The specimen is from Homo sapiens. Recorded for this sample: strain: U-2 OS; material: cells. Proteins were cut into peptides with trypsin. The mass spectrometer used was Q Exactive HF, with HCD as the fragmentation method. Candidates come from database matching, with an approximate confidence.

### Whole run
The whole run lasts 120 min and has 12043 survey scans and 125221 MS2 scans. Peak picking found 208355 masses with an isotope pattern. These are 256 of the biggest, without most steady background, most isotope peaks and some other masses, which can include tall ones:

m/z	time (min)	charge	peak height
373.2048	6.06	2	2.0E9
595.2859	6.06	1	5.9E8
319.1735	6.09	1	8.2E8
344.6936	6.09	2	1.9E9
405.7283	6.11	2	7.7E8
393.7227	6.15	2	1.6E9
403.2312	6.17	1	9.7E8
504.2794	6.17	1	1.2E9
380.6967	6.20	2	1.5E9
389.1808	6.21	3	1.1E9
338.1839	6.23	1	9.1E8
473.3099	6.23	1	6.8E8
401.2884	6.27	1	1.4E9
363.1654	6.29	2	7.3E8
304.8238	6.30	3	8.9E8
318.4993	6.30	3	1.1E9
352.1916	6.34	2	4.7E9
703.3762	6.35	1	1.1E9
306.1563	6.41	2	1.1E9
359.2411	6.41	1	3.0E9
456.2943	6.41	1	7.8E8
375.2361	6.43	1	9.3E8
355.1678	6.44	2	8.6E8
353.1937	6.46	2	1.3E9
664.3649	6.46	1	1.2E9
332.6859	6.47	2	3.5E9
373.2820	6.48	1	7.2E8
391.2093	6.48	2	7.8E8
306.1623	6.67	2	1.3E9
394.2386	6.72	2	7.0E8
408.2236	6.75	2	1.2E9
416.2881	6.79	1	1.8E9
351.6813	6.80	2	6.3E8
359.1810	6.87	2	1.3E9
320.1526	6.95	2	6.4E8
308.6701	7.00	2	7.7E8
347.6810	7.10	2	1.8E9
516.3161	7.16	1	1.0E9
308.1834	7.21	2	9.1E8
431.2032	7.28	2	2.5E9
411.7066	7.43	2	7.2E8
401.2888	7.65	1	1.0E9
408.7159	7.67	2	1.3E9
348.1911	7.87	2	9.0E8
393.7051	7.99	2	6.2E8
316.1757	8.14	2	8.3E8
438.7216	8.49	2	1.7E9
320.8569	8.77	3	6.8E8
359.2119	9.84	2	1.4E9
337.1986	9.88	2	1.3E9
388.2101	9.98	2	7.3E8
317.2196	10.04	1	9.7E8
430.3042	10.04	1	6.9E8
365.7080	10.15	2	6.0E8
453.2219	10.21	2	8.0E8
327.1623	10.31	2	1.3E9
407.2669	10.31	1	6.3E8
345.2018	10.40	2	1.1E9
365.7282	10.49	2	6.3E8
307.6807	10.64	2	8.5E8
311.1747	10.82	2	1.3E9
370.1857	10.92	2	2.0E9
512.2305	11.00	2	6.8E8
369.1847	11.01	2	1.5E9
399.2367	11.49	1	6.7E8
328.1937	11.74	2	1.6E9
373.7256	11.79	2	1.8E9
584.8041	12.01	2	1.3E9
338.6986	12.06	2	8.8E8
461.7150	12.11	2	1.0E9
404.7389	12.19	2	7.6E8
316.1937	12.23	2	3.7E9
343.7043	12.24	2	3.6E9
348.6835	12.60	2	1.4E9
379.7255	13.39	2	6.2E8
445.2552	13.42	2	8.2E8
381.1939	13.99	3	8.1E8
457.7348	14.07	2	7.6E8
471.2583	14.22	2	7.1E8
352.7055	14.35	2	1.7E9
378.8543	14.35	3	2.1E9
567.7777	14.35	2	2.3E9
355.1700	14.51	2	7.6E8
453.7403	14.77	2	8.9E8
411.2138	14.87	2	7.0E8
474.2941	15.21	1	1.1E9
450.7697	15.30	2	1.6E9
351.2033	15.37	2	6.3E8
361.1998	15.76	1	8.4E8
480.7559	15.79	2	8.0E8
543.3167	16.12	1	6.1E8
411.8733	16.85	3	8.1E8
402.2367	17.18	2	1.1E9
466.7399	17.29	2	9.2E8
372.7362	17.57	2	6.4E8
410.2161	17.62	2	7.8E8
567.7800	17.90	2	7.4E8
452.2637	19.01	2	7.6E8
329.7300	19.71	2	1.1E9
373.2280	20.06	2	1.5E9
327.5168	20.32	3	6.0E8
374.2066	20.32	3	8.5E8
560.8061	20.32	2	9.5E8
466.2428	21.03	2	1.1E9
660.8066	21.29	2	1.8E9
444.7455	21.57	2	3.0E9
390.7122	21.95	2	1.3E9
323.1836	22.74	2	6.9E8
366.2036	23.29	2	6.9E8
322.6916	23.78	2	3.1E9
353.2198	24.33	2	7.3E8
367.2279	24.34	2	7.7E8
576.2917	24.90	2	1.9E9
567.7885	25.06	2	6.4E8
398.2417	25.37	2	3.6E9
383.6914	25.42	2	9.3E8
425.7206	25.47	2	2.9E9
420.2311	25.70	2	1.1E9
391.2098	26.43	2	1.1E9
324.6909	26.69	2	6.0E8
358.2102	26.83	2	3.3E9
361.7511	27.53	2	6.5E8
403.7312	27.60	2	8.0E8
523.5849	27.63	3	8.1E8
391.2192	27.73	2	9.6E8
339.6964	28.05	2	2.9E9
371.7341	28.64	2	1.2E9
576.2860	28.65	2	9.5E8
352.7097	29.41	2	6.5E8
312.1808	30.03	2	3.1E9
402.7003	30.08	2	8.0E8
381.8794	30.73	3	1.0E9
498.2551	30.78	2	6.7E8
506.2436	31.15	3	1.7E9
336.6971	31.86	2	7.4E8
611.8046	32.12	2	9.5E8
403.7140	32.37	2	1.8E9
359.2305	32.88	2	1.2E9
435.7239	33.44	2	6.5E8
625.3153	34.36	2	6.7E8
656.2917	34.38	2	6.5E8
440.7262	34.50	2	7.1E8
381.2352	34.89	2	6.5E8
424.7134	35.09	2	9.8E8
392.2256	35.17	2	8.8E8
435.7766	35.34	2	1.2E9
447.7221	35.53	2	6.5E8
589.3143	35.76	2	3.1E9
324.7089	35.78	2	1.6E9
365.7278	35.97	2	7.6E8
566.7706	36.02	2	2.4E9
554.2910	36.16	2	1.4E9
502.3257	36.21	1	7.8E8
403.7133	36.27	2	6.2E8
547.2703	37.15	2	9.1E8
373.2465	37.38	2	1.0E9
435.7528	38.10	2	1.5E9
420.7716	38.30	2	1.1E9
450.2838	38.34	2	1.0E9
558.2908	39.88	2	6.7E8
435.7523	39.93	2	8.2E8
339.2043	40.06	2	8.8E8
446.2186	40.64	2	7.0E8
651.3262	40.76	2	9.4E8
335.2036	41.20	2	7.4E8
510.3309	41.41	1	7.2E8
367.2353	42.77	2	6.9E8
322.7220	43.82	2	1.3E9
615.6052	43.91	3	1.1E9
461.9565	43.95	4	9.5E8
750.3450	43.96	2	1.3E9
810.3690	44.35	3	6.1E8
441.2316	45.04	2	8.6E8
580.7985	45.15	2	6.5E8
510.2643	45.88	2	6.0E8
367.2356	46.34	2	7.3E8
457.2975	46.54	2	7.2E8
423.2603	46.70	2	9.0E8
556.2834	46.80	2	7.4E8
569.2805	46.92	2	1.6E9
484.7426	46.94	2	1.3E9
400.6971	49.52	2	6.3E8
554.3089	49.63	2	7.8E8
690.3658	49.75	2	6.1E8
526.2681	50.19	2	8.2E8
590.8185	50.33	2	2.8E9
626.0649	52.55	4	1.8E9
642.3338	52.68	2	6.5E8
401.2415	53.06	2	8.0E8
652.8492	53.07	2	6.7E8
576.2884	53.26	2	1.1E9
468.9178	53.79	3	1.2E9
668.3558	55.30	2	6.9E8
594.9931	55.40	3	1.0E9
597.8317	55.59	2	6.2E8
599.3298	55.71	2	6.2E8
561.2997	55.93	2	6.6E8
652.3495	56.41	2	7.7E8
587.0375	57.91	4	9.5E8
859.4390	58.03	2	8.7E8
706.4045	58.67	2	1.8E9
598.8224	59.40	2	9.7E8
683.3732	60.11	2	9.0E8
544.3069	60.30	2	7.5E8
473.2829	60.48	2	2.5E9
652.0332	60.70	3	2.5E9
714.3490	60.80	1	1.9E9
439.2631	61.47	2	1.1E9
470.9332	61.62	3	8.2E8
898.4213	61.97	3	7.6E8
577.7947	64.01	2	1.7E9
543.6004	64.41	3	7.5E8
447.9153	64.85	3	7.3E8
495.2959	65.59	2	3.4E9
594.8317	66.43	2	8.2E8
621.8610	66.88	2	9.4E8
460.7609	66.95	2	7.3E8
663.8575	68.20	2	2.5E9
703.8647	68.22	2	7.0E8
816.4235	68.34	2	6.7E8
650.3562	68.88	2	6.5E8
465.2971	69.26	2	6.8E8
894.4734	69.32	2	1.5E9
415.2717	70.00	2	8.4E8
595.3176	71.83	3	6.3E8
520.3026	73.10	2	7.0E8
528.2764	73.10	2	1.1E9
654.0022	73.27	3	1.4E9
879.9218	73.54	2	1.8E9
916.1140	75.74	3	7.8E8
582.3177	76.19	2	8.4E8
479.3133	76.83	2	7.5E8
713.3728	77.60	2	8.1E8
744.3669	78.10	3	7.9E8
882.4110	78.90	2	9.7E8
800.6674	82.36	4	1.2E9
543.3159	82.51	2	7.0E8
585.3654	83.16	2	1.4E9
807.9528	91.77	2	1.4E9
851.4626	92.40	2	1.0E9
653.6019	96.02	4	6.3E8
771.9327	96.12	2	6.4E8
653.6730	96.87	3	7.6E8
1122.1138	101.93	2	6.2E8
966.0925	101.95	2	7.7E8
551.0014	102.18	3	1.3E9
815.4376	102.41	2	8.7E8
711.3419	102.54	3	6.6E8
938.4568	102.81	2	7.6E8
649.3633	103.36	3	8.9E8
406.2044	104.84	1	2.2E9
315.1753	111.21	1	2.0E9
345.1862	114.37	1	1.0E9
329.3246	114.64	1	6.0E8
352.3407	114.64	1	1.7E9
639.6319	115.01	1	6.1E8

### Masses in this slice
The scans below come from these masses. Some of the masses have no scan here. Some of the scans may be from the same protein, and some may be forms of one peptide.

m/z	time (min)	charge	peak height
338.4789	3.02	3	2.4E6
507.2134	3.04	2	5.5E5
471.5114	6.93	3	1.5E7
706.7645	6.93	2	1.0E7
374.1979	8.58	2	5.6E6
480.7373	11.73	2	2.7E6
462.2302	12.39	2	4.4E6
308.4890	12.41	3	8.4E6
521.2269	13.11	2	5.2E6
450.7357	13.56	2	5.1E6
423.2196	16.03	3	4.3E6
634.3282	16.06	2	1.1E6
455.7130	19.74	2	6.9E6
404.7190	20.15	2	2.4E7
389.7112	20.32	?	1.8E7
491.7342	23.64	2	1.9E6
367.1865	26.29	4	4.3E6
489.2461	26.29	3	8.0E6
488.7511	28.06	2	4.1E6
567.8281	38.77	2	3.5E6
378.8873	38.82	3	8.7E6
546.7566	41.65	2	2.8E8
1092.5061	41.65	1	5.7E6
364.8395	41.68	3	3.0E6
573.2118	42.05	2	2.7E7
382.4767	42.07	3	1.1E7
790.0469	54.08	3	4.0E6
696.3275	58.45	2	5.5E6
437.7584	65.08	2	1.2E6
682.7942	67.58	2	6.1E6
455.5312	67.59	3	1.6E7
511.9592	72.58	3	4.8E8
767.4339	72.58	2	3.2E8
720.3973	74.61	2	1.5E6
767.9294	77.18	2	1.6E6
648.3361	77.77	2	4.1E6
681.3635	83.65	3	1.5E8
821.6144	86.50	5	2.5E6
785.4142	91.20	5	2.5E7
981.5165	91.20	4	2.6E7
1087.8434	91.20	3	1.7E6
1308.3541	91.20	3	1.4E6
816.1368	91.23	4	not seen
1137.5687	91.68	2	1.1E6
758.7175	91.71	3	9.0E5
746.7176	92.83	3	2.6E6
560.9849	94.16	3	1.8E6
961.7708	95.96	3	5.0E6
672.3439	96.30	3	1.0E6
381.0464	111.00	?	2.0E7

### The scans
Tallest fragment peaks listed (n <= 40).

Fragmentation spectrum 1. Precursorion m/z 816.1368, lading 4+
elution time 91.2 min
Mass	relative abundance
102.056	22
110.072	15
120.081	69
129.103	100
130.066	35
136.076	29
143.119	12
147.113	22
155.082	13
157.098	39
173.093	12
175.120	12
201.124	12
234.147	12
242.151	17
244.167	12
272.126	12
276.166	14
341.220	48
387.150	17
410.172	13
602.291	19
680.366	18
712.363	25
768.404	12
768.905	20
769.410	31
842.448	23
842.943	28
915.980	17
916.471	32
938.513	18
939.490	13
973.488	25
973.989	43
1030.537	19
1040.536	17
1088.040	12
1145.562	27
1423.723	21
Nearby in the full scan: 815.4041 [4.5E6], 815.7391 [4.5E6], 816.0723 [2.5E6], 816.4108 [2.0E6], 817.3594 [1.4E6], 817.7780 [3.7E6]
What each peak is: imm(E) (102.056), imm(F) (120.081), imm(Y) (136.076), y1 (175.120), y2 (276.166), y6 (602.291), y10 (1040.536)
Rank 1: AALM[Oxidation]FANAEEEFFYEEQGKPEVLGGPDTR
Reliability: 0.60
Protein: Isoform 2 of BRCA2 and CDKN1A-interacting protein (BCCIP, Q9P287-2) (or a close relative), if the peptide is right

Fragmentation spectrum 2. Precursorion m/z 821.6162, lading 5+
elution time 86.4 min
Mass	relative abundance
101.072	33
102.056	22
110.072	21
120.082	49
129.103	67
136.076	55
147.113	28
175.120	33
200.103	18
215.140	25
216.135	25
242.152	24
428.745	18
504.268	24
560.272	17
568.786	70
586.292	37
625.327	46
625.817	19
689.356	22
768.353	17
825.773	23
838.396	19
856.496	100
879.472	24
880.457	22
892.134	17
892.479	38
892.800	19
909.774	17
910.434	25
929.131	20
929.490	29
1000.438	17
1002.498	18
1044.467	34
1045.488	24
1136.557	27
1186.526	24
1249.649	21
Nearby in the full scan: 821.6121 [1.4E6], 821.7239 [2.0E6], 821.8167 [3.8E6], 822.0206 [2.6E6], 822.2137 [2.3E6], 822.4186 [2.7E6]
What each peak is: imm(Q) (101.072), imm(E) (102.056), imm(H) (110.072), y1 (175.120), y8(2+) (428.745), b8(2+) (504.268), b9-NH3(2+) (560.272), b9(2+) (568.786), b10(2+) (625.327), b11(2+) (689.356), y8 (856.496), b7 (879.472), y24(3+) (909.774), b16(2+) (1000.438), b9 (1136.557), b10 (1249.649)
Rank 1: KLHEEEIQELQAQIQEQHVQIDVDVSKPDLTAALR and an iron(III) ion in place of three protons (+52.911 Da), position not fixed by the fragments
Reliability: 0.40
Protein: Vimentin (VIM, P08670), if the peptide is right

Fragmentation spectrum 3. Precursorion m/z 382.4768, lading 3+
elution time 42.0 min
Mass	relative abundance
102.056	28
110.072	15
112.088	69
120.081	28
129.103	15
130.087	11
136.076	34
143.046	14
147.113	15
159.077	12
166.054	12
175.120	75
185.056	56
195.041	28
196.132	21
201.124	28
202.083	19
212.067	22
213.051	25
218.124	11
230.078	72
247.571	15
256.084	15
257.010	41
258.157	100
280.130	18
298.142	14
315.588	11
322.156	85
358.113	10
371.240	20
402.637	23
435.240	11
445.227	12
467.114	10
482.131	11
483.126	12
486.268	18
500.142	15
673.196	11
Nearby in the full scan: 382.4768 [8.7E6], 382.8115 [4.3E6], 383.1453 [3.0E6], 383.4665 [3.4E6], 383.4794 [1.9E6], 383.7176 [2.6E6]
What each peak is: imm(R-NH3) (112.088), y1 (175.120), a2 (202.083), b2-H2O (212.067), b2-NH3 (213.051), y3(2+) (218.124), b2 (230.078), y2-CH4SO (258.157), y2 (322.156), y3-CH4SO (371.240), y3 (435.240), y4-CH4SO (486.268)
Rank 1: DNLAEDIM[Oxidation]R + an iron(III) ion in place of three protons (+52.911 Da) (site open)
Reliability: 0.90
Protein: Vimentin (VIM, P08670)

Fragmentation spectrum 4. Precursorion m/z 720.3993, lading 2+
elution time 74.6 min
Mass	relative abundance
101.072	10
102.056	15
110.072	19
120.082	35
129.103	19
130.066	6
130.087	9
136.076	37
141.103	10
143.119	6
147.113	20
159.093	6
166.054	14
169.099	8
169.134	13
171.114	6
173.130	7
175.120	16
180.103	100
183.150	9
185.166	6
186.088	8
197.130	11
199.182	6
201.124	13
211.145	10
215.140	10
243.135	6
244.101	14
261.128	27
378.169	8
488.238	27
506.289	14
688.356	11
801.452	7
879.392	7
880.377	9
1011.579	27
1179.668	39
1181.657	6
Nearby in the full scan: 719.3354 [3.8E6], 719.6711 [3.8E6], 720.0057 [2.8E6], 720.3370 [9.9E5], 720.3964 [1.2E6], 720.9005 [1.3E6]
What each peak is: imm(E) (102.056), y1-H2O (129.103), y1-NH3 (130.087), y1 (147.113), b2-CH4SO (197.130), b2 (261.128), y4 (488.238), y9(2+) (506.289), y6 (688.356), y9 (1011.579), y11 (1179.668)
Rank 1: LM[Oxidation]PAPLLSLPEDK
Reliability: 0.90
Protein: Ubiquitin carboxyl-terminal hydrolase 42 (USP42, Q9H9J4)

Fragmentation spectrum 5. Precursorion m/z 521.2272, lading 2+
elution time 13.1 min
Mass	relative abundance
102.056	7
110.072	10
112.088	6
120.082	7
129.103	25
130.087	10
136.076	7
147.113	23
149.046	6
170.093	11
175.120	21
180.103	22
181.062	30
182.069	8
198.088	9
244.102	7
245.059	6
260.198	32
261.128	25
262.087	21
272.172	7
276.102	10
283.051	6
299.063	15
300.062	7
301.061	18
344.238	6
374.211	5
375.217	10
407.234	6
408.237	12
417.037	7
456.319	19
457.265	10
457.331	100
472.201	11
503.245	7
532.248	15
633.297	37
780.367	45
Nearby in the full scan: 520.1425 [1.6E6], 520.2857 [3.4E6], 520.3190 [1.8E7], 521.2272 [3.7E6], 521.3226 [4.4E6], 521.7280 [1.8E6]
What each peak is: imm(R-NH3) (112.088), imm(F) (120.082), y1 (175.120), b2-CH4SO (198.088), b2-NH3 (245.059), b2 (262.087), y4 (532.248), y5 (633.297), y6 (780.367)
Rank 1: NM[Oxidation]FTNQDR
Reliability: 0.99
Protein: Peptidyl-prolyl cis-trans isomerase FKBP9 (FKBP9, O95302) (or a close relative)

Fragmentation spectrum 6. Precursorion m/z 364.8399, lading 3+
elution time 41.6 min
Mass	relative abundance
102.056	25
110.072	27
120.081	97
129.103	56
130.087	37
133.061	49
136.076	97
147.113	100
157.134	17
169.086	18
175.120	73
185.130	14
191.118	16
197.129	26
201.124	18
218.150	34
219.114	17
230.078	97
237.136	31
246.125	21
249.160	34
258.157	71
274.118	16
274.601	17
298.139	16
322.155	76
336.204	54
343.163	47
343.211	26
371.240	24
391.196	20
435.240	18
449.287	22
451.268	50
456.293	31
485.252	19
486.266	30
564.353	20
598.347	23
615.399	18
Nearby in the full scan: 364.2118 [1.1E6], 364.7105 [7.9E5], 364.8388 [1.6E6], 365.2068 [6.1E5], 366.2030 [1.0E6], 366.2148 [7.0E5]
Against scan 3, this peptide measures about 52.91 Da lighter. Shared peaks include that scan's b2, y1, y2 and y3.
What each peak is: imm(E) (102.056), y1 (175.120), b2 (230.078), y2-CH4SO (258.157), y2 (322.155), b3 (343.163), y3-CH4SO (371.240), y3 (435.240), y4-CH4SO (486.266)
Rank 1: DNLAEDIM[Oxidation]R
Reliability: 0.99
Protein: Vimentin (VIM, P08670)

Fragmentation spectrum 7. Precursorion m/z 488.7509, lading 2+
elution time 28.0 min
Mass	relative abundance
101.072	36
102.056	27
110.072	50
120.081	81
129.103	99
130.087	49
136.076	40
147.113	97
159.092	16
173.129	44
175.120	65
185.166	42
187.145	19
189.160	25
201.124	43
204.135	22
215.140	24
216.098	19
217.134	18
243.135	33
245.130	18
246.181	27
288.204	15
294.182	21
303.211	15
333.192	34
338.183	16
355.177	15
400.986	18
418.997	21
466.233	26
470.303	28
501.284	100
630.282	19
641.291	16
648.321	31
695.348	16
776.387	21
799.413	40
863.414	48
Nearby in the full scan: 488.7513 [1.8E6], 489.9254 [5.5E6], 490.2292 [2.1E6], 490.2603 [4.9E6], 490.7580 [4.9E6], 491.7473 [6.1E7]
What each peak is: imm(Q) (101.072), y1-H2O (129.103), y1-NH3 (130.087), y1 (147.113), imm(W) (159.092), a2 (173.129), b2 (201.124), y2 (333.192), int(PAW) (355.177), y4 (501.284), y5 (648.321), y6 (776.387), y7-CH4SO (799.413), y7 (863.414)
Rank 1: LSQM[Oxidation]PAWK
Reliability: 0.99
Protein: Phostensin (PPP1R18, Q6NYC8)

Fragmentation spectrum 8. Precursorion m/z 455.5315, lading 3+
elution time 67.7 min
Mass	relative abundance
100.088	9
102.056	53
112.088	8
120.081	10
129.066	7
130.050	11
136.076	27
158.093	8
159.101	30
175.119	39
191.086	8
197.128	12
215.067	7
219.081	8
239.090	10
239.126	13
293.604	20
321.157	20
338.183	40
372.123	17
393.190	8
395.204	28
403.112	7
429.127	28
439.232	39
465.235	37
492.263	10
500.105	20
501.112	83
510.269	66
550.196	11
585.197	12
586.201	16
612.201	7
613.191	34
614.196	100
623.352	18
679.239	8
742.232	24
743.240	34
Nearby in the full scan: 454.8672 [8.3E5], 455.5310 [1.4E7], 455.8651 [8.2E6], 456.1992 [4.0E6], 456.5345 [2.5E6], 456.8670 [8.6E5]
What each peak is: imm(E) (102.056), imm(R-NH3) (112.088), imm(Y) (136.076), y1-NH3 (158.093), y1 (175.119), a2 (191.086), b2 (219.081), y2-NH3 (321.157), y2 (338.183), y3 (439.232), y4-H2O (492.263), b4 (500.105), y4 (510.269), a5 (585.197), b5 (613.191), y5 (623.352), b6 (742.232)
Rank 1: M[Oxidation]ALDIEIATYR with an iron(III) ion in place of three protons (+52.911 Da) (unlocalised)
Reliability: 0.90
Protein: Vimentin (VIM, P08670) (or a close relative)

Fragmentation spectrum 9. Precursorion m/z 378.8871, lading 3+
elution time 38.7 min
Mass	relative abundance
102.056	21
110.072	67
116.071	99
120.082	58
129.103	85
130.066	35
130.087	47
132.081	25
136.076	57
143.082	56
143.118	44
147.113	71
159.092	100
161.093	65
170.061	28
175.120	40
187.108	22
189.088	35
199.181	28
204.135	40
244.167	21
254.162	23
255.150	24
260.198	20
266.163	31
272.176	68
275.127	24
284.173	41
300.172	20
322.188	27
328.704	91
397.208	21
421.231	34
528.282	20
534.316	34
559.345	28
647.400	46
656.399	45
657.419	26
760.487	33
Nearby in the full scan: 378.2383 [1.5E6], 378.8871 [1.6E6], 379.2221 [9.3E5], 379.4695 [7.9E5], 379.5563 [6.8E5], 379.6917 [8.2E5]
What each peak is: imm(H) (110.072), y1-H2O (129.103), y1-NH3 (130.087), y1 (147.113), imm(W) (159.092), a2 (161.093), b2 (189.088), y2-H2O (266.163), y2 (284.173), y3 (421.231), y4 (534.316), y5 (647.400), y6 (760.487)
Rank 1: STWLILHHK
Reliability: 0.99
Protein: Cytochrome b5 (CYB5A, P00167)

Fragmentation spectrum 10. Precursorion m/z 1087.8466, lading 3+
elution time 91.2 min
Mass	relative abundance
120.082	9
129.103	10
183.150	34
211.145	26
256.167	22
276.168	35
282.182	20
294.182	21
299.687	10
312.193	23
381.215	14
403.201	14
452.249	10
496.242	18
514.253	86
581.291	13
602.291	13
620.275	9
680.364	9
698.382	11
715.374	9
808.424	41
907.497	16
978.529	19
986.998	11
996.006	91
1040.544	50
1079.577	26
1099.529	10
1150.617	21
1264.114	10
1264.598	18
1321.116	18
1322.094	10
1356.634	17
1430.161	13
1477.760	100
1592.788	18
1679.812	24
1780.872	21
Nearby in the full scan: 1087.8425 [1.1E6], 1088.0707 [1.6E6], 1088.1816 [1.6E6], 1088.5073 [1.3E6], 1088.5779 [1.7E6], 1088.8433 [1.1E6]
What each peak is: imm(F) (120.082), b3 (256.167), y2 (276.168), b4 (403.201), y6 (602.291), y7 (715.374), y10 (1040.544), y19(2+) (1099.529), y11-H2O (1150.617), y23(2+) (1321.116), b23-NH3(2+) (1322.094), y24(2+) (1356.634), y25(2+) (1430.161)
Rank 1: AALM[Oxidation]FANAEEEFFYEEQGKPEVLGGPDTR
Reliability: 0.90
Protein: Isoform 2 of BRCA2 and CDKN1A-interacting protein (BCCIP, Q9P287-2) (or a close relative)
Further peaks fit a co-eluting peptide: LAPITSDPTEATAVGAVEASFK (2+), giving b3 (282.182), y2 (294.182), y3 (381.215), y4 (452.249), y5 (581.291), y6 (680.364), y8 (808.424), y9 (907.497), y10 (978.529), y11 (1079.577), y15 (1477.760), y16 (1592.788), y17 (1679.812), y18 (1780.872)

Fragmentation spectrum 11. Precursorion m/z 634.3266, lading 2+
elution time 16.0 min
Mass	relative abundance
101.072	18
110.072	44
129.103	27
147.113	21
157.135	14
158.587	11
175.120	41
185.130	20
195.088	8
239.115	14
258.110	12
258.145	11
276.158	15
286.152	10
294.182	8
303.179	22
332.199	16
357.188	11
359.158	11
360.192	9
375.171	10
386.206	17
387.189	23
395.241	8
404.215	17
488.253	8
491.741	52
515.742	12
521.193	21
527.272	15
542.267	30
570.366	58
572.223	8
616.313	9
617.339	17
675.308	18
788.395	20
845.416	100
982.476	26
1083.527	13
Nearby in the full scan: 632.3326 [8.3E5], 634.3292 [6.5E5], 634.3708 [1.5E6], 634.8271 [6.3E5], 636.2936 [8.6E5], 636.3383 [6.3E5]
What each peak is: imm(Q) (101.072), imm(H) (110.072), a2 (157.135), y1 (175.120), b2 (185.130), int(HG) (195.088), int(TH) (239.115), int(EQ) (258.110), y2-NH3 (286.152), y2 (303.179), y8(2+) (491.741), y9(2+) (542.267), y5 (675.308), y6 (788.395), y7 (845.416), y8 (982.476), y9 (1083.527)
Rank 1: ALTHGLNEEQR
Reliability: 0.99
Protein: Importin-7 (IPO7, O95373)

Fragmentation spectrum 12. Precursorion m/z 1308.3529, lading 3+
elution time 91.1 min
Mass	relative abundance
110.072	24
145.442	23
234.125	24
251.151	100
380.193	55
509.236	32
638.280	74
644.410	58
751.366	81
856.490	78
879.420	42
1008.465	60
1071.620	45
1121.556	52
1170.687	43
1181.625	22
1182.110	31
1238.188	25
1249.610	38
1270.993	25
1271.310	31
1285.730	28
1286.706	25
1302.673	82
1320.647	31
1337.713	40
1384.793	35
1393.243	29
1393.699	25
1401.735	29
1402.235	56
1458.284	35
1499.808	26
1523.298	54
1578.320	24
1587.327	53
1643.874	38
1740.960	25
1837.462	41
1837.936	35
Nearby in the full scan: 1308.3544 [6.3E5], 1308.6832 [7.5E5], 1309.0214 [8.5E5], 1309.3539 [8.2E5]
What each peak is: imm(H) (110.072), b2 (251.151), b3 (380.193), b4 (509.236), b5 (638.280), y6 (644.410), b6 (751.366), y8 (856.490), b7 (879.420), b8 (1008.465), y10 (1071.620), b9 (1121.556), y11 (1170.687), y21(2+) (1181.625), b10 (1249.610), prec-NH3(3+) (1302.673), b11 (1320.647), y24(2+) (1337.713), y13 (1384.793), y25-NH3(2+) (1393.243), y25(2+) (1401.735), y25(2+) 13C (1402.235), y26(2+) (1458.284), y14 (1499.808), y28-NH3(2+) (1578.320), y16 (1740.960)
Rank 1: LHEEEIQELQAQIQEQHVQIDVDVSKPDLTAALR
Reliability: 0.99
Protein: Vimentin (VIM, P08670)

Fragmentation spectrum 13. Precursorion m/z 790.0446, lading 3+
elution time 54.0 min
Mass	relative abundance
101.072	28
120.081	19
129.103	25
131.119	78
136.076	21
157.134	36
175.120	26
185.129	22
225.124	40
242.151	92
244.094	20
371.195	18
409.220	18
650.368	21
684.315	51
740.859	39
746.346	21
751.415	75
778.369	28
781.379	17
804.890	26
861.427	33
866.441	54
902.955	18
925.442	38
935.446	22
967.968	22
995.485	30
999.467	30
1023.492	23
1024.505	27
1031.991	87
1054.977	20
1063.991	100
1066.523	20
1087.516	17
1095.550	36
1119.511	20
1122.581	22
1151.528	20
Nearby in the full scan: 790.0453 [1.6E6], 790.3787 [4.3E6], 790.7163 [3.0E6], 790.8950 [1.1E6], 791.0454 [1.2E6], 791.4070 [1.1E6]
What each peak is: imm(Q) (101.072), imm(F) (120.081), y1 (175.120), b2-NH3 (225.124), b2 (242.151), b3 (371.195), y3 (409.220), y5 (650.368), y12(2+) (740.859), y6 (751.415), y13(2+) (804.890), y14(2+) (861.427), y7 (866.441), y8 (995.485), y16(2+) (999.467), y17-CH4SO(2+) (1031.991), y17-H2O(2+) (1054.977), y17(2+) (1063.991), y9 (1066.523), y18-NH3(2+) (1119.511)
Rank 1: LQEEM[Oxidation]LQREEAEN[Deamidated]TLQSFR
Reliability: 0.99
Protein: Vimentin (VIM, P08670)

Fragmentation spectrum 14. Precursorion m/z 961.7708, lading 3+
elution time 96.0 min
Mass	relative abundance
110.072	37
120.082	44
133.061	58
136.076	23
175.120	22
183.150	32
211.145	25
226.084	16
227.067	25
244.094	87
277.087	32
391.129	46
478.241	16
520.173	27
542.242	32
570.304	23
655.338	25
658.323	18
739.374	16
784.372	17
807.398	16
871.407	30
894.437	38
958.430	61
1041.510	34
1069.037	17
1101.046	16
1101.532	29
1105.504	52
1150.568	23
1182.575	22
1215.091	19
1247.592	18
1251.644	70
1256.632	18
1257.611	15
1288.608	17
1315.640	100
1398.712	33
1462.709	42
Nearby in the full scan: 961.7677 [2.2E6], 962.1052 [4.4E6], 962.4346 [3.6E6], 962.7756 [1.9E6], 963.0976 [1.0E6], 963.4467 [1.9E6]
What each peak is: imm(H) (110.072), imm(F) (120.082), imm(Y) (136.076), y1 (175.120), int(PL-CO) (183.150), int(PL) (211.145), b2-H2O (226.084), b2-NH3 (227.067), b2 (244.094), y4-CH4SO (478.241), y4 (542.242), y11(2+) (658.323), y6 (784.372), y7-CH4SO (807.398), y7 (871.407), y8-CH4SO (894.437), y8 (958.430), y9-CH4SO (1041.510), y9 (1105.504), y11-CH4SO (1251.644), y11 (1315.640), y12-CH4SO (1398.712), y12 (1462.709)
Rank 1: DQMEYM[Dioxidation]LQNHVFPLFSSELGYM[Oxidation]R
Reliability: 0.30
Other candidates: DQM[Dioxidation]EYMLQNHVFPLFSSELGYM[Oxidation]R (0.10)
Protein: Importin-7 (IPO7, O95373), if the peptide is right

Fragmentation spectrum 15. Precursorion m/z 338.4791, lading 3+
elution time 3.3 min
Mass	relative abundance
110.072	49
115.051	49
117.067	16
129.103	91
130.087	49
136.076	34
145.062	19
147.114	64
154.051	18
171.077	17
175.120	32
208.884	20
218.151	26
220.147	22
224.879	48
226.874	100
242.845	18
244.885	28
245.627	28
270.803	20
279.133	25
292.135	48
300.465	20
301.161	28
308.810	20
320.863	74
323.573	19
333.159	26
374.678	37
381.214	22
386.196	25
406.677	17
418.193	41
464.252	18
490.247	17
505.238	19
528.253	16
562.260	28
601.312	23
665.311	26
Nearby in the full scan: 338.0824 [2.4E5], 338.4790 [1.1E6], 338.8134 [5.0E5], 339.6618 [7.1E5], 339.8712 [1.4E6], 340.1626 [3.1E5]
What each peak is: imm(H) (110.072), b2 (115.051), y1-H2O (129.103), y1-NH3 (130.087), imm(Y) (136.076), y1 (147.114), y2 (218.151), y7(3+) (300.465), y5-CH4SO(2+) (301.161), y5(2+) (333.159), y6-CH4SO(2+) (374.678), y3 (381.214), y6(2+) (406.677), y4-CH4SO (464.252), y4 (528.253), y5-CH4SO (601.312), y5 (665.311)
Rank 1: GGSM[Oxidation]HM[Oxidation]YAK
Reliability: 0.99
Protein: Pyruvate dehydrogenase E1 component subunit alpha, somatic form, mitochondrial (PDHA1, P08559)

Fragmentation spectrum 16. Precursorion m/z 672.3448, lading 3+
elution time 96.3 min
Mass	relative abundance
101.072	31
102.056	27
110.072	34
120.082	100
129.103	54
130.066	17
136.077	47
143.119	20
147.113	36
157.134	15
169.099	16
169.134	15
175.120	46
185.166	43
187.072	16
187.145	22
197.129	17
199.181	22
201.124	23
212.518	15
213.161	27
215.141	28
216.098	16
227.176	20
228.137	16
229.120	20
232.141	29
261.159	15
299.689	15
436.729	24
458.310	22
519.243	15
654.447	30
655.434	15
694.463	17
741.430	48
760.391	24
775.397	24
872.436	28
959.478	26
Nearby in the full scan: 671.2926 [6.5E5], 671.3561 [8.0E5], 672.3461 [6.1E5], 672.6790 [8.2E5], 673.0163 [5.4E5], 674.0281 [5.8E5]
What each peak is: nothing assigned
Rank 1: unknown

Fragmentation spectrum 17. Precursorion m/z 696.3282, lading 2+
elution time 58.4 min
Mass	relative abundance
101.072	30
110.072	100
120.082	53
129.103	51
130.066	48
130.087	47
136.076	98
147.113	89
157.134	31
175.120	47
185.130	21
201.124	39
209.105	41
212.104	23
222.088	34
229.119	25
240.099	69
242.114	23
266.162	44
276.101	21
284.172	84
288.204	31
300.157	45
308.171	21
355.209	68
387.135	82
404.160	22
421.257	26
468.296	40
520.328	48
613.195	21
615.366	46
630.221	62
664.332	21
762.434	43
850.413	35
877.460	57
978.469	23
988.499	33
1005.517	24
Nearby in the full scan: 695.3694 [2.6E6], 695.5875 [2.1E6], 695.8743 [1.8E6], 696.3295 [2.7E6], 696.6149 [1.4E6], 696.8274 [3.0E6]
What each peak is: imm(Q) (101.072), imm(H) (110.072), imm(F) (120.082), y1-H2O (129.103), y1-NH3 (130.087), y1 (147.113), int(LA-CO) (157.134), int(LA) (185.130), int(AH) (209.105), a2 (212.104), b2-H2O (222.088), b2 (240.099), y2-H2O (266.162), int(QM[Oxidation]) (276.101), y2 (284.172), y3 (355.209), b3 (387.135), int(QM[Oxidation]Q) (404.160), y4 (468.296), b5-NH3 (613.195), y5 (615.366), b5 (630.221), prec-CH4SO(2+) (664.332), y6 (762.434), y7 (877.460), y8-NH3 (988.499), y8 (1005.517)
Rank 1: [Gln->pyro-Glu]-QQM[Oxidation]QDFFLAHK
Reliability: 0.99
Protein: Serrate RNA effector molecule homolog (SRRT, Q9BXP5)

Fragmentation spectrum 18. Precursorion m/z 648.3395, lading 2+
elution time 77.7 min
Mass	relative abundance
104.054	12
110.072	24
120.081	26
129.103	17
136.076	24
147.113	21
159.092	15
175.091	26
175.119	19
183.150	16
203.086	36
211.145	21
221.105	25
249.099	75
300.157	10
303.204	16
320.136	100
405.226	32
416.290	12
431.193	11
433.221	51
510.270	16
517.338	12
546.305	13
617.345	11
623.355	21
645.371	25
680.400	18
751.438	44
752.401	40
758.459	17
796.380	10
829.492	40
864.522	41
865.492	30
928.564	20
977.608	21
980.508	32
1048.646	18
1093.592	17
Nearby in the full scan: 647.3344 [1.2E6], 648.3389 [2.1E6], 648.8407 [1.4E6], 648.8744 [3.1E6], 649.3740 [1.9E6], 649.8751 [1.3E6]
Relative to scan 8, this peptide measures about 68.91 Da lighter. Shared peaks include scan 8's y1, y4 and y5. Moved by the same mass: that scan's b4 to 431.193.
What each peak is: imm(M) (104.054), imm(Y) (136.076), a2 (175.091), y1 (175.119), b2 (203.086), int(ALD) (300.157), b4 (431.193), y4 (510.270), y5 (623.355), y6 (752.401), y8 (980.508), y9 (1093.592)
Rank 1: MALDIEIATYR
Reliability: 0.99
Protein: Vimentin (VIM, P08670) (or a close relative)
Further peaks fit a co-eluting peptide: ASPLVAIGQTLAR (2+), giving y6 (645.371), y7 (758.459), y8 (829.492), y9 (928.564)

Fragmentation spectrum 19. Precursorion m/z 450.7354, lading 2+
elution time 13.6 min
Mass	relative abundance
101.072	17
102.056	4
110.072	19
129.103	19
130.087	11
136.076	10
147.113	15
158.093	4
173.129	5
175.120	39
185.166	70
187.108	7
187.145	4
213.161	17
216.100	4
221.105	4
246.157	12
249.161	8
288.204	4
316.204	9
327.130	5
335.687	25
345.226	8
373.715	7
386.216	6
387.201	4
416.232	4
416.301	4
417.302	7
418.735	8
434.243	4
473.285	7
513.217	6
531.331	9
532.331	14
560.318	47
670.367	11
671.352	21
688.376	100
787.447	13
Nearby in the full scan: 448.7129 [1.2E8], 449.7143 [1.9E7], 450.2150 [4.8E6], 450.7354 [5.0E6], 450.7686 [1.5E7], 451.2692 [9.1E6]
What each peak is: imm(Q) (101.072), imm(H) (110.072), y1-H2O (129.103), y1-NH3 (130.087), y1 (147.113), b2-CH4SO (221.105), prec-CH4SO(2+) (418.735), b4 (513.217)
Rank 1: HM[Oxidation]LDLQK
Reliability: 0.65
Protein: Endophilin-B2 (SH3GLB2, Q9NR46), if the peptide is right

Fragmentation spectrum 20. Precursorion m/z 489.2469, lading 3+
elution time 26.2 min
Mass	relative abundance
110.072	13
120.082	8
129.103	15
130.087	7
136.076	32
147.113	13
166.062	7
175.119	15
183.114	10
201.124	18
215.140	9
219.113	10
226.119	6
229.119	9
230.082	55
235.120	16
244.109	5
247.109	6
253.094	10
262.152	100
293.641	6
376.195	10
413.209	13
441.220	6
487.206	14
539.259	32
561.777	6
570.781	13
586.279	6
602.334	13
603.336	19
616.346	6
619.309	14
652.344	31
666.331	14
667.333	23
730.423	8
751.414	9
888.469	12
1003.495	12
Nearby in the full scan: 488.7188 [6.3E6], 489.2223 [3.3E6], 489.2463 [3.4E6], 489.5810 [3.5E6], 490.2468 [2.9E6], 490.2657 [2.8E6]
What each peak is: imm(H) (110.072), imm(Y) (136.076), y1 (175.119), a2 (201.124), b2 (229.119), y3 (376.195), y10(3+) (413.209), int(PHN[Deamidated]H) (487.206), y4 (539.259), y9-H2O(2+) (561.777), y9(2+) (570.781), int(PHN[Deamidated]HV) (586.279), y10(2+) (619.309), y5 (652.344), y6 (751.414), y7 (888.469), y8 (1003.495)
Rank 1: LDPHN[Deamidated]HVLYSNR
Reliability: 0.98
Protein: Stress-induced-phosphoprotein 1 (STIP1, P31948)

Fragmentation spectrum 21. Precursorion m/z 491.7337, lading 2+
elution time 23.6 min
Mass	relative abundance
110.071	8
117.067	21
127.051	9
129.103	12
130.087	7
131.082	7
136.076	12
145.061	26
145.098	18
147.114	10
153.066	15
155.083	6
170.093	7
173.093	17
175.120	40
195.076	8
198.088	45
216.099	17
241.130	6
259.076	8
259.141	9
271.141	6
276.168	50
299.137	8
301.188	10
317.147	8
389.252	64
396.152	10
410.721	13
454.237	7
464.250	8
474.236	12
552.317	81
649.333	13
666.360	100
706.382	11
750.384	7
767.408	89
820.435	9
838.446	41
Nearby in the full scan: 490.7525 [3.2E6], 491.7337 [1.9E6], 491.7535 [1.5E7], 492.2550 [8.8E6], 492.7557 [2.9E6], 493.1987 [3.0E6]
What each peak is: y1-H2O (129.103), y1-NH3 (130.087), imm(Y) (136.076), y1 (147.114), b2-H2O (259.076), y3 (301.188), y4 (464.250), y6 (706.382)
Rank 1: EM[Oxidation]ELYGPK
Reliability: 0.90
Protein: Chromobox protein homolog 8 (CBX8, Q9HC52)
Further peaks fit a co-eluting peptide: GSATNYITR (2+), giving b2 (145.061), y1 (175.120), b3 (216.099), y2 (276.168), b4 (317.147), y3 (389.252), y4 (552.317), y5 (666.360), y6 (767.408), y7 (838.446)

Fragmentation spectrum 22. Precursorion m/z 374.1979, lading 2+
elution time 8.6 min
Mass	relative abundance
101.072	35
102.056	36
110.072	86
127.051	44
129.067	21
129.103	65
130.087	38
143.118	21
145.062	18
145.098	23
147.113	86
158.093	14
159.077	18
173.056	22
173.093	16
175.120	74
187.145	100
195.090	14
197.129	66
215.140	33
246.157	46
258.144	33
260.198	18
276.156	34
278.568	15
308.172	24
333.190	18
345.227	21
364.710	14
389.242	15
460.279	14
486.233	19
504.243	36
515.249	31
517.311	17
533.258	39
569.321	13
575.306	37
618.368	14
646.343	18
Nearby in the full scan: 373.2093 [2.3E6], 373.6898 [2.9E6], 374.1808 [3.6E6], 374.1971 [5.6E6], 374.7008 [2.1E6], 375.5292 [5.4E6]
What each peak is: imm(E) (102.056), y1-H2O (129.103), y1-NH3 (130.087), a2 (145.098), y1 (147.113), b2 (173.093), y2 (260.198), y3 (389.242), y4 (460.279), y5 (575.306), y6 (646.343)
Rank 1: TADAEIK
Reliability: 0.60
Other candidates: TAGLEEK (0.40)
Protein: PR domain zinc finger protein 2 (PRDM2, Q13029), if the peptide is right

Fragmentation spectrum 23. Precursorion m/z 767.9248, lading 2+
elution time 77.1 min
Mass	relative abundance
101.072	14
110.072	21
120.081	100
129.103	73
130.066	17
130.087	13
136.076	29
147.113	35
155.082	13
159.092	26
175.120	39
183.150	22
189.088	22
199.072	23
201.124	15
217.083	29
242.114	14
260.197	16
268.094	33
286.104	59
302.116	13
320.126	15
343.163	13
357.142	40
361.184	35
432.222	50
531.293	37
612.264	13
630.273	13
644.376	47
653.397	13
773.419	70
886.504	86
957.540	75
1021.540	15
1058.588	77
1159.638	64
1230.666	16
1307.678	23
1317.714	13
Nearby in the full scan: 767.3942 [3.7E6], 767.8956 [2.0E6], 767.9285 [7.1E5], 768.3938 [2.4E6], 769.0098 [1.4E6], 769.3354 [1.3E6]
What each peak is: imm(F) (120.081), y1-H2O (129.103), y1-NH3 (130.087), y1 (147.113), y2 (260.197), y11 (1307.678)
Rank 1: KVESLQ[Deamidated]EEIAFLK
Reliability: 0.60
Protein: Vimentin (VIM, P08670), if the peptide is right

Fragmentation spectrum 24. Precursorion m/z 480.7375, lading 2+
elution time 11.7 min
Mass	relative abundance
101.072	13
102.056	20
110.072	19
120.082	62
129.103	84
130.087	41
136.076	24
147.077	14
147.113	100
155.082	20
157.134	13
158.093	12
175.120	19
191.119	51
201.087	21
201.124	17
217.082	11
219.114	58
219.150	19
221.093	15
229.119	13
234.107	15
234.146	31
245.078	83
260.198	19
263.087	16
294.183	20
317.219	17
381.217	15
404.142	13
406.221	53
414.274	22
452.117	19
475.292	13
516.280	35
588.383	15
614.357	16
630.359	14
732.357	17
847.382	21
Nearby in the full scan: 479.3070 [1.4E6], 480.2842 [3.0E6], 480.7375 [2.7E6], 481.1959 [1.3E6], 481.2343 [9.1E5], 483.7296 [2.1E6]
What each peak is: y1-H2O (129.103), y1-NH3 (130.087), y1 (147.113), a2 (201.124), b2 (229.119), y6 (516.280), y8 (732.357), y9 (847.382)
Rank 1: LDDTPSGAGK
Reliability: 0.90
Protein: Chromobox protein homolog 8 (CBX8, Q9HC52)

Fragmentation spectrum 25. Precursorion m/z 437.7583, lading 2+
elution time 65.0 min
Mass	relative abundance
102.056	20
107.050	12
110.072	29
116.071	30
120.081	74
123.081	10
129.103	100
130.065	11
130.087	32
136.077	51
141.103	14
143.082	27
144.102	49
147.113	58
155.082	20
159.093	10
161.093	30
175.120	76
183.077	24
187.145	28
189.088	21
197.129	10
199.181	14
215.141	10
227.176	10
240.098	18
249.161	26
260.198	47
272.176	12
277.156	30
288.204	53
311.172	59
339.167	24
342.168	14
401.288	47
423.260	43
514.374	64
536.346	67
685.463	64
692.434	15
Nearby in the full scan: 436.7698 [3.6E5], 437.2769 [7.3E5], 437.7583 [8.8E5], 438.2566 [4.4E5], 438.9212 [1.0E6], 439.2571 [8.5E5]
What each peak is: y1-H2O (129.103), y1-NH3 (130.087), imm(Y) (136.077), y1 (147.113), a2 (155.082), b2 (183.077), b3 (240.098), y2 (260.198), a4 (311.172), b4 (339.167), y3 (423.260), y4 (536.346), y6 (692.434)
Rank 1: [Gln->pyro-Glu]-QAGVIYLK
Reliability: 0.99
Protein: Importin-7 (IPO7, O95373)

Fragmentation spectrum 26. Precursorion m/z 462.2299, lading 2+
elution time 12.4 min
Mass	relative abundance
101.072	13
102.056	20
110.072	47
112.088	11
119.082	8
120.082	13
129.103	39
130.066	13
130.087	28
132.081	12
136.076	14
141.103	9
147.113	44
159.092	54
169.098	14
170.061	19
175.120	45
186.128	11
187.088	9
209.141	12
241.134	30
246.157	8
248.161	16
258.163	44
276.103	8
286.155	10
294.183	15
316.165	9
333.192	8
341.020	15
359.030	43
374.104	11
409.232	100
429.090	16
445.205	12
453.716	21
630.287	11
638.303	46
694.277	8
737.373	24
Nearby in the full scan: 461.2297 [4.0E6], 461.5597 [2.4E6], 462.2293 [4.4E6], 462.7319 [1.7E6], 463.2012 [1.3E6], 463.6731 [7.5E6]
What each peak is: imm(H) (110.072), imm(R-NH3) (112.088), imm(W) (159.092), y1 (175.120), a2 (258.163), b2 (286.155), y3 (409.232), prec-NH3(2+) (453.716), y5 (638.303), y6 (737.373)
Rank 1: WVNDPHR
Reliability: 0.98
Protein: Golgi phosphoprotein 3 (GOLPH3, Q9H4A6)

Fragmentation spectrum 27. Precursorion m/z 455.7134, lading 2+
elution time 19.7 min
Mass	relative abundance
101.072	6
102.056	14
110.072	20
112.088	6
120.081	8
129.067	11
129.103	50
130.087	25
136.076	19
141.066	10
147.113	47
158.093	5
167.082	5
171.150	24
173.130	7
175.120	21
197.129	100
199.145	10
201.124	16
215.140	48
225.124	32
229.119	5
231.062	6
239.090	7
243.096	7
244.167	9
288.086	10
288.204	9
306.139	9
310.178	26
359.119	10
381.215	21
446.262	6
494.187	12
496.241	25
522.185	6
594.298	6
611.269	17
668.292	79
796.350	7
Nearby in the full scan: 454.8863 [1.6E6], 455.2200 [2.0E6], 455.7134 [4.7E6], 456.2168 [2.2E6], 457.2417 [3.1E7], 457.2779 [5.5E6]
What each peak is: a1 (102.056), y1-H2O (129.103), y1-NH3 (130.087), imm(Y) (136.076), y1 (147.113), a2 (215.140), b2-H2O (225.124), int(N[Deamidated]D) (231.062), int(GN[Deamidated]D) (288.086), y5(2+) (306.139), y2 (310.178), int(GN[Deamidated]DA) (359.119), y3 (381.215), y4 (496.241), y5 (611.269), y6 (668.292)
Rank 1: ELGN[Deamidated]DAYK
Reliability: 0.99
Protein: Stress-induced-phosphoprotein 1 (STIP1, P31948)

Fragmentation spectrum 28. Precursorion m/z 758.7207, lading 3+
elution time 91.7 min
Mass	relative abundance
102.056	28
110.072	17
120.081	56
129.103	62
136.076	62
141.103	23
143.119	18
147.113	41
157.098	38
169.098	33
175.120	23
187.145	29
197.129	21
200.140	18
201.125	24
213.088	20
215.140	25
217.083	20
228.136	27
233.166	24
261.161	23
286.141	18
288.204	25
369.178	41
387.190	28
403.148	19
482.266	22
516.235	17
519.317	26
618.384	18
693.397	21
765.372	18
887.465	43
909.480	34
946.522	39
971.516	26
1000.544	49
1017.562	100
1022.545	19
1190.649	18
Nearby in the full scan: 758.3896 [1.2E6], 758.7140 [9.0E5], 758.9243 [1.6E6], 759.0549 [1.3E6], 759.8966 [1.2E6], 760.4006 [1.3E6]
What each peak is: imm(E) (102.056), y1-H2O (129.103), imm(Y) (136.076), y1 (147.113), y6 (693.397), y8 (909.480), y11 (1190.649)
Rank 1: YTLTM[Oxidation]EDLTPALSEYGINVK
Reliability: 0.90
Protein: Transcription initiation factor TFIID subunit 10 (TAF10, Q12962)
Further peaks fit a co-eluting peptide: DTEGLIQEINDLR (2+), giving y1 (175.120), b2 (217.083), y2 (288.204), b4 (403.148), b5 (516.235), y7 (887.465), y8 (1000.544)

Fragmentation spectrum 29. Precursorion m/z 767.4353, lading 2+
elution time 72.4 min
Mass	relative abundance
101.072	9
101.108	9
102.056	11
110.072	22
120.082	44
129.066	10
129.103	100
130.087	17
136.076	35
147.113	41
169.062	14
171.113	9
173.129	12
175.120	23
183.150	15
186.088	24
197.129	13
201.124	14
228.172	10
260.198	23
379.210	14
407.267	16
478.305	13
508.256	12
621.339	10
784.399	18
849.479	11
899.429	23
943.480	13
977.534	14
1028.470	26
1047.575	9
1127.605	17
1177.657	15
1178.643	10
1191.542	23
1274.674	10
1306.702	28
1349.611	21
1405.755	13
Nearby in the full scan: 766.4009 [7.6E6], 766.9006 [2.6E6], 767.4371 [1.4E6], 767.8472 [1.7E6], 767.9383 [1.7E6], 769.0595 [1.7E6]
What each peak is: imm(Q) (101.072), a1 (101.108), imm(E) (102.056), imm(F) (120.082), y1-H2O (129.103), y1-NH3 (130.087), y1 (147.113), b2 (228.172), y2 (260.198), y3 (407.267), y4 (478.305), y7 (849.479), b8 (943.480), y8 (977.534), b10 (1127.605), y10 (1177.657), b11 (1274.674), y11 (1306.702), y12 (1405.755)
Rank 1: KVESLQEEIAFLK
Reliability: 0.99
Protein: Vimentin (VIM, P08670)
Further peaks fit a co-eluting peptide: GQGTYEDYLEGFR (2+), giving y1 (175.120), b2 (186.088), y3 (379.210), y4 (508.256), y5 (621.339), y6 (784.399), y7 (899.429), y8 (1028.470), y9 (1191.542), y11 (1349.611)

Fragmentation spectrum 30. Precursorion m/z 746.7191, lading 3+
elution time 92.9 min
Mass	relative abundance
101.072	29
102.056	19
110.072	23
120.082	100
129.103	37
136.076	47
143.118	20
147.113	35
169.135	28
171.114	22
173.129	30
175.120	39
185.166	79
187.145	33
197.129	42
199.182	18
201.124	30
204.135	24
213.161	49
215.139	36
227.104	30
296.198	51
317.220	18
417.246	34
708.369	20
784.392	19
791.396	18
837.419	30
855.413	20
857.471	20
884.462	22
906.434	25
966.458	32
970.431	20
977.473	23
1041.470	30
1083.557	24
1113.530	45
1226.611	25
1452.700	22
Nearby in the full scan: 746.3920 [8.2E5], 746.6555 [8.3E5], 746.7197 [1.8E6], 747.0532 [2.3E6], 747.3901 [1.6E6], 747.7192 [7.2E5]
What each peak is: imm(E) (102.056), imm(F) (120.082), y1-H2O (129.103), y1 (147.113), a2 (185.166), b2 (213.161), y4 (417.246), y6 (708.369), y7 (837.419), y8 (966.458), y9 (1113.530), y10 (1226.611), y12 (1452.700)
Rank 1: IVASTLSNPELFEEW[Trp->Kynurenin]TGNVK
Reliability: 0.40
Protein: Aspartate aminotransferase, cytoplasmic (GOT1, P17174), if the peptide is right

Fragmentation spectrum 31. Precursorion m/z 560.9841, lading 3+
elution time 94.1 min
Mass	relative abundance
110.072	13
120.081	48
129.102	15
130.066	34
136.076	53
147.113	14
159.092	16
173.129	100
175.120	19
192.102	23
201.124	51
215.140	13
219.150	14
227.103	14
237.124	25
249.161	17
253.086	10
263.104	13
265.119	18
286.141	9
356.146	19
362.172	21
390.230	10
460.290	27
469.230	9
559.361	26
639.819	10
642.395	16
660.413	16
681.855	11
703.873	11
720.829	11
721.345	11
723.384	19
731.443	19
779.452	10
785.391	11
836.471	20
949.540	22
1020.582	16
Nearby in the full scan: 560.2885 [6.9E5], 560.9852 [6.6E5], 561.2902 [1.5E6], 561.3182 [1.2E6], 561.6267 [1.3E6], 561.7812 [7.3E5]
What each peak is: imm(H) (110.072), imm(F) (120.081), y1-H2O (129.102), y1 (147.113), a2 (173.129), b2 (201.124), int(DVA) (286.141), int(VFD) (362.172), y6 (723.384), y7 (836.471), y8 (949.540), y9 (1020.582)
Rank 1: SLVFDVALLDLHNPK
Reliability: 0.90
Protein: Peptidyl-prolyl cis-trans isomerase FKBP9 (FKBP9, O95302)

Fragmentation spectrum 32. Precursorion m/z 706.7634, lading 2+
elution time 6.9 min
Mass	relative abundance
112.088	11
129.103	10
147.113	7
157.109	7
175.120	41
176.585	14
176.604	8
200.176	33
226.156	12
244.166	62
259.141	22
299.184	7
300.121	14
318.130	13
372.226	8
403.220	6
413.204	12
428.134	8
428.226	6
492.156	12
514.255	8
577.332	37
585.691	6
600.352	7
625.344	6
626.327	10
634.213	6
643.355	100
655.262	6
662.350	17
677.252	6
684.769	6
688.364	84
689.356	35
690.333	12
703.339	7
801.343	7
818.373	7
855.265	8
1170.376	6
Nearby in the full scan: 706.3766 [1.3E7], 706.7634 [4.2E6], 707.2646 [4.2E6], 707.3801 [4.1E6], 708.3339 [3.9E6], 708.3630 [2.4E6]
What each peak is: imm(R-NH3) (112.088), y1-H2O (129.103), y1 (147.113), y2-H2O (226.156), y2 (244.166), b3 (299.184), y4-NH3 (413.204), b4 (428.226), b8(2+) (492.156), b7 (801.343)
Rank 1: RAAEEEDEADPK and an iron(III) ion in place of three protons (+52.911 Da), position not fixed by the fragments
Reliability: 0.90
Protein: Parathymosin (PTMS, P20962)

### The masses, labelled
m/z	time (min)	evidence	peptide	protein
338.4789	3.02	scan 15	GGSM[Oxidation]HM[Oxidation]YAK	PDHA1
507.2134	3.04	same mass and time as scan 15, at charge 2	GGSM[Oxidation]HM[Oxidation]YAK	PDHA1
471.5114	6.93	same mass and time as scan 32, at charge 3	RAAEEEDEADPK, carrying an iron(III) ion in place of three protons (+52.911 Da) at an undetermined site	PTMS
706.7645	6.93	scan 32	RAAEEEDEADPK and an iron(III) ion in place of three protons (+52.911 Da), position not fixed by the fragments	PTMS
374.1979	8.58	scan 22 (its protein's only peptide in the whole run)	TADAEIK (uncertain)	PRDM2, if the peptide is right (rests on one peptide)
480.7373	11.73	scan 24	LDDTPSGAGK	CBX8
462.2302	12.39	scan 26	WVNDPHR	GOLPH3
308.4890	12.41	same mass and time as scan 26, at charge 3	WVNDPHR	GOLPH3
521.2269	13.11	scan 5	NM[Oxidation]FTNQDR	FKBP9 (or a close relative)
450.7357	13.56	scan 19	HM[Oxidation]LDLQK (uncertain)	SH3GLB2, if the peptide is right
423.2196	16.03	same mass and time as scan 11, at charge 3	ALTHGLNEEQR	IPO7
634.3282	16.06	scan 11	ALTHGLNEEQR	IPO7
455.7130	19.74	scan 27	ELGN[Deamidated]DAYK	STIP1
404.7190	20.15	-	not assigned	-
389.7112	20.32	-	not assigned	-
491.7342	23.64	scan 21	EM[Oxidation]ELYGPK	CBX8
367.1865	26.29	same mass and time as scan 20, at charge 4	LDPHN[Deamidated]HVLYSNR	STIP1
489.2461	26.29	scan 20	LDPHN[Deamidated]HVLYSNR	STIP1
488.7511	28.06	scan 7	LSQM[Oxidation]PAWK	PPP1R18
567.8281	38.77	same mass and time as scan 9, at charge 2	STWLILHHK	CYB5A
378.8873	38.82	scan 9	STWLILHHK	CYB5A
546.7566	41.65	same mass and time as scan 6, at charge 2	DNLAEDIM[Oxidation]R	VIM
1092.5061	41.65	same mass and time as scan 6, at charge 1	DNLAEDIM[Oxidation]R	VIM
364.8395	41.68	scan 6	DNLAEDIM[Oxidation]R	VIM
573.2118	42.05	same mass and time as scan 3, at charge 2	DNLAEDIM[Oxidation]R plus an iron(III) ion in place of three protons (+52.911 Da), site not determined	VIM
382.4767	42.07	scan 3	DNLAEDIM[Oxidation]R + an iron(III) ion in place of three protons (+52.911 Da) (site open)	VIM
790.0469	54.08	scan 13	LQEEM[Oxidation]LQREEAEN[Deamidated]TLQSFR	VIM
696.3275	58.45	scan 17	[Gln->pyro-Glu]-QQM[Oxidation]QDFFLAHK	SRRT
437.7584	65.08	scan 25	[Gln->pyro-Glu]-QAGVIYLK	IPO7
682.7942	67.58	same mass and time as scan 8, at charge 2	M[Oxidation]ALDIEIATYR plus an iron(III) ion in place of three protons (+52.911 Da), site not determined	VIM (or a close relative)
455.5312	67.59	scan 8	M[Oxidation]ALDIEIATYR and an iron(III) ion in place of three protons (+52.911 Da), position not fixed by the fragments	VIM (or a close relative)
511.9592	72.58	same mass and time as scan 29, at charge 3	KVESLQEEIAFLK	VIM
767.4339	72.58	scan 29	KVESLQEEIAFLK	VIM
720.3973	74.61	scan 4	LM[Oxidation]PAPLLSLPEDK	USP42
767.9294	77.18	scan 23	KVESLQ[Deamidated]EEIAFLK (uncertain)	VIM, if the peptide is right
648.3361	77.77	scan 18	MALDIEIATYR	VIM (or a close relative)
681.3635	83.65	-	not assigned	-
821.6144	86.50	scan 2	KLHEEEIQELQAQIQEQHVQIDVDVSKPDLTAALR with an iron(III) ion in place of three protons (+52.911 Da) (unlocalised) (only a guess)	VIM, if the peptide is right
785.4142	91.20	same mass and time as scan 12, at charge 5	LHEEEIQELQAQIQEQHVQIDVDVSKPDLTAALR	VIM
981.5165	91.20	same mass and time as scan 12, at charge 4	LHEEEIQELQAQIQEQHVQIDVDVSKPDLTAALR	VIM
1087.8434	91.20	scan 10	AALM[Oxidation]FANAEEEFFYEEQGKPEVLGGPDTR	BCCIP (or a close relative)
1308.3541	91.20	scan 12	LHEEEIQELQAQIQEQHVQIDVDVSKPDLTAALR	VIM
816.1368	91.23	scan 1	AALM[Oxidation]FANAEEEFFYEEQGKPEVLGGPDTR (uncertain)	BCCIP (or a close relative), if the peptide is right
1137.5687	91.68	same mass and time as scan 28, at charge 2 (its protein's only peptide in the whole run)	YTLTM[Oxidation]EDLTPALSEYGINVK	TAF10 (rests on one peptide)
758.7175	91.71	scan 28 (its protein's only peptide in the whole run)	YTLTM[Oxidation]EDLTPALSEYGINVK	TAF10 (rests on one peptide)
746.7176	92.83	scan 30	IVASTLSNPELFEEW[Trp->Kynurenin]TGNVK (only a guess)	GOT1, if the peptide is right
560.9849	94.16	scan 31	SLVFDVALLDLHNPK	FKBP9
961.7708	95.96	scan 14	DQMEYM[Dioxidation]LQNHVFPLFSSELGYM[Oxidation]R (only a guess)	IPO7, if the peptide is right
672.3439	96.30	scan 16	not assigned	-
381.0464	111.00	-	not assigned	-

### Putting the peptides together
- Scans 3, 6, 8, 12, 13, 18 and 29: 5 peptides of Vimentin (VIM, P08670). These scans cover residues 176-184, 189-207, 223-235, 237-270 and 391-401 of its 466 residues. 1 of the peptides could also come from a close relative. Scans 2 and 23 may belong here too.
- Scans 5 and 31: 2 peptides of Peptidyl-prolyl cis-trans isomerase FKBP9 (FKBP9, O95302). These scans cover residues 243-257 and 540-547 of its 570 residues. 1 of the peptides could also come from a close relative.
- Scans 11 and 25: 2 peptides of Importin-7 (IPO7, O95373). These scans cover residues 54-61 and 979-989 of its 1038 residues. Scan 14 may belong here too.
- Scans 20 and 27: 2 peptides of Stress-induced-phosphoprotein 1 (STIP1, P31948). These scans cover residues 33-44 and 230-237 of its 543 residues.
- Scans 21 and 24: 2 peptides of Chromobox protein homolog 8 (CBX8, Q9HC52). These scans cover residues 63-70 and 231-240 of its 389 residues.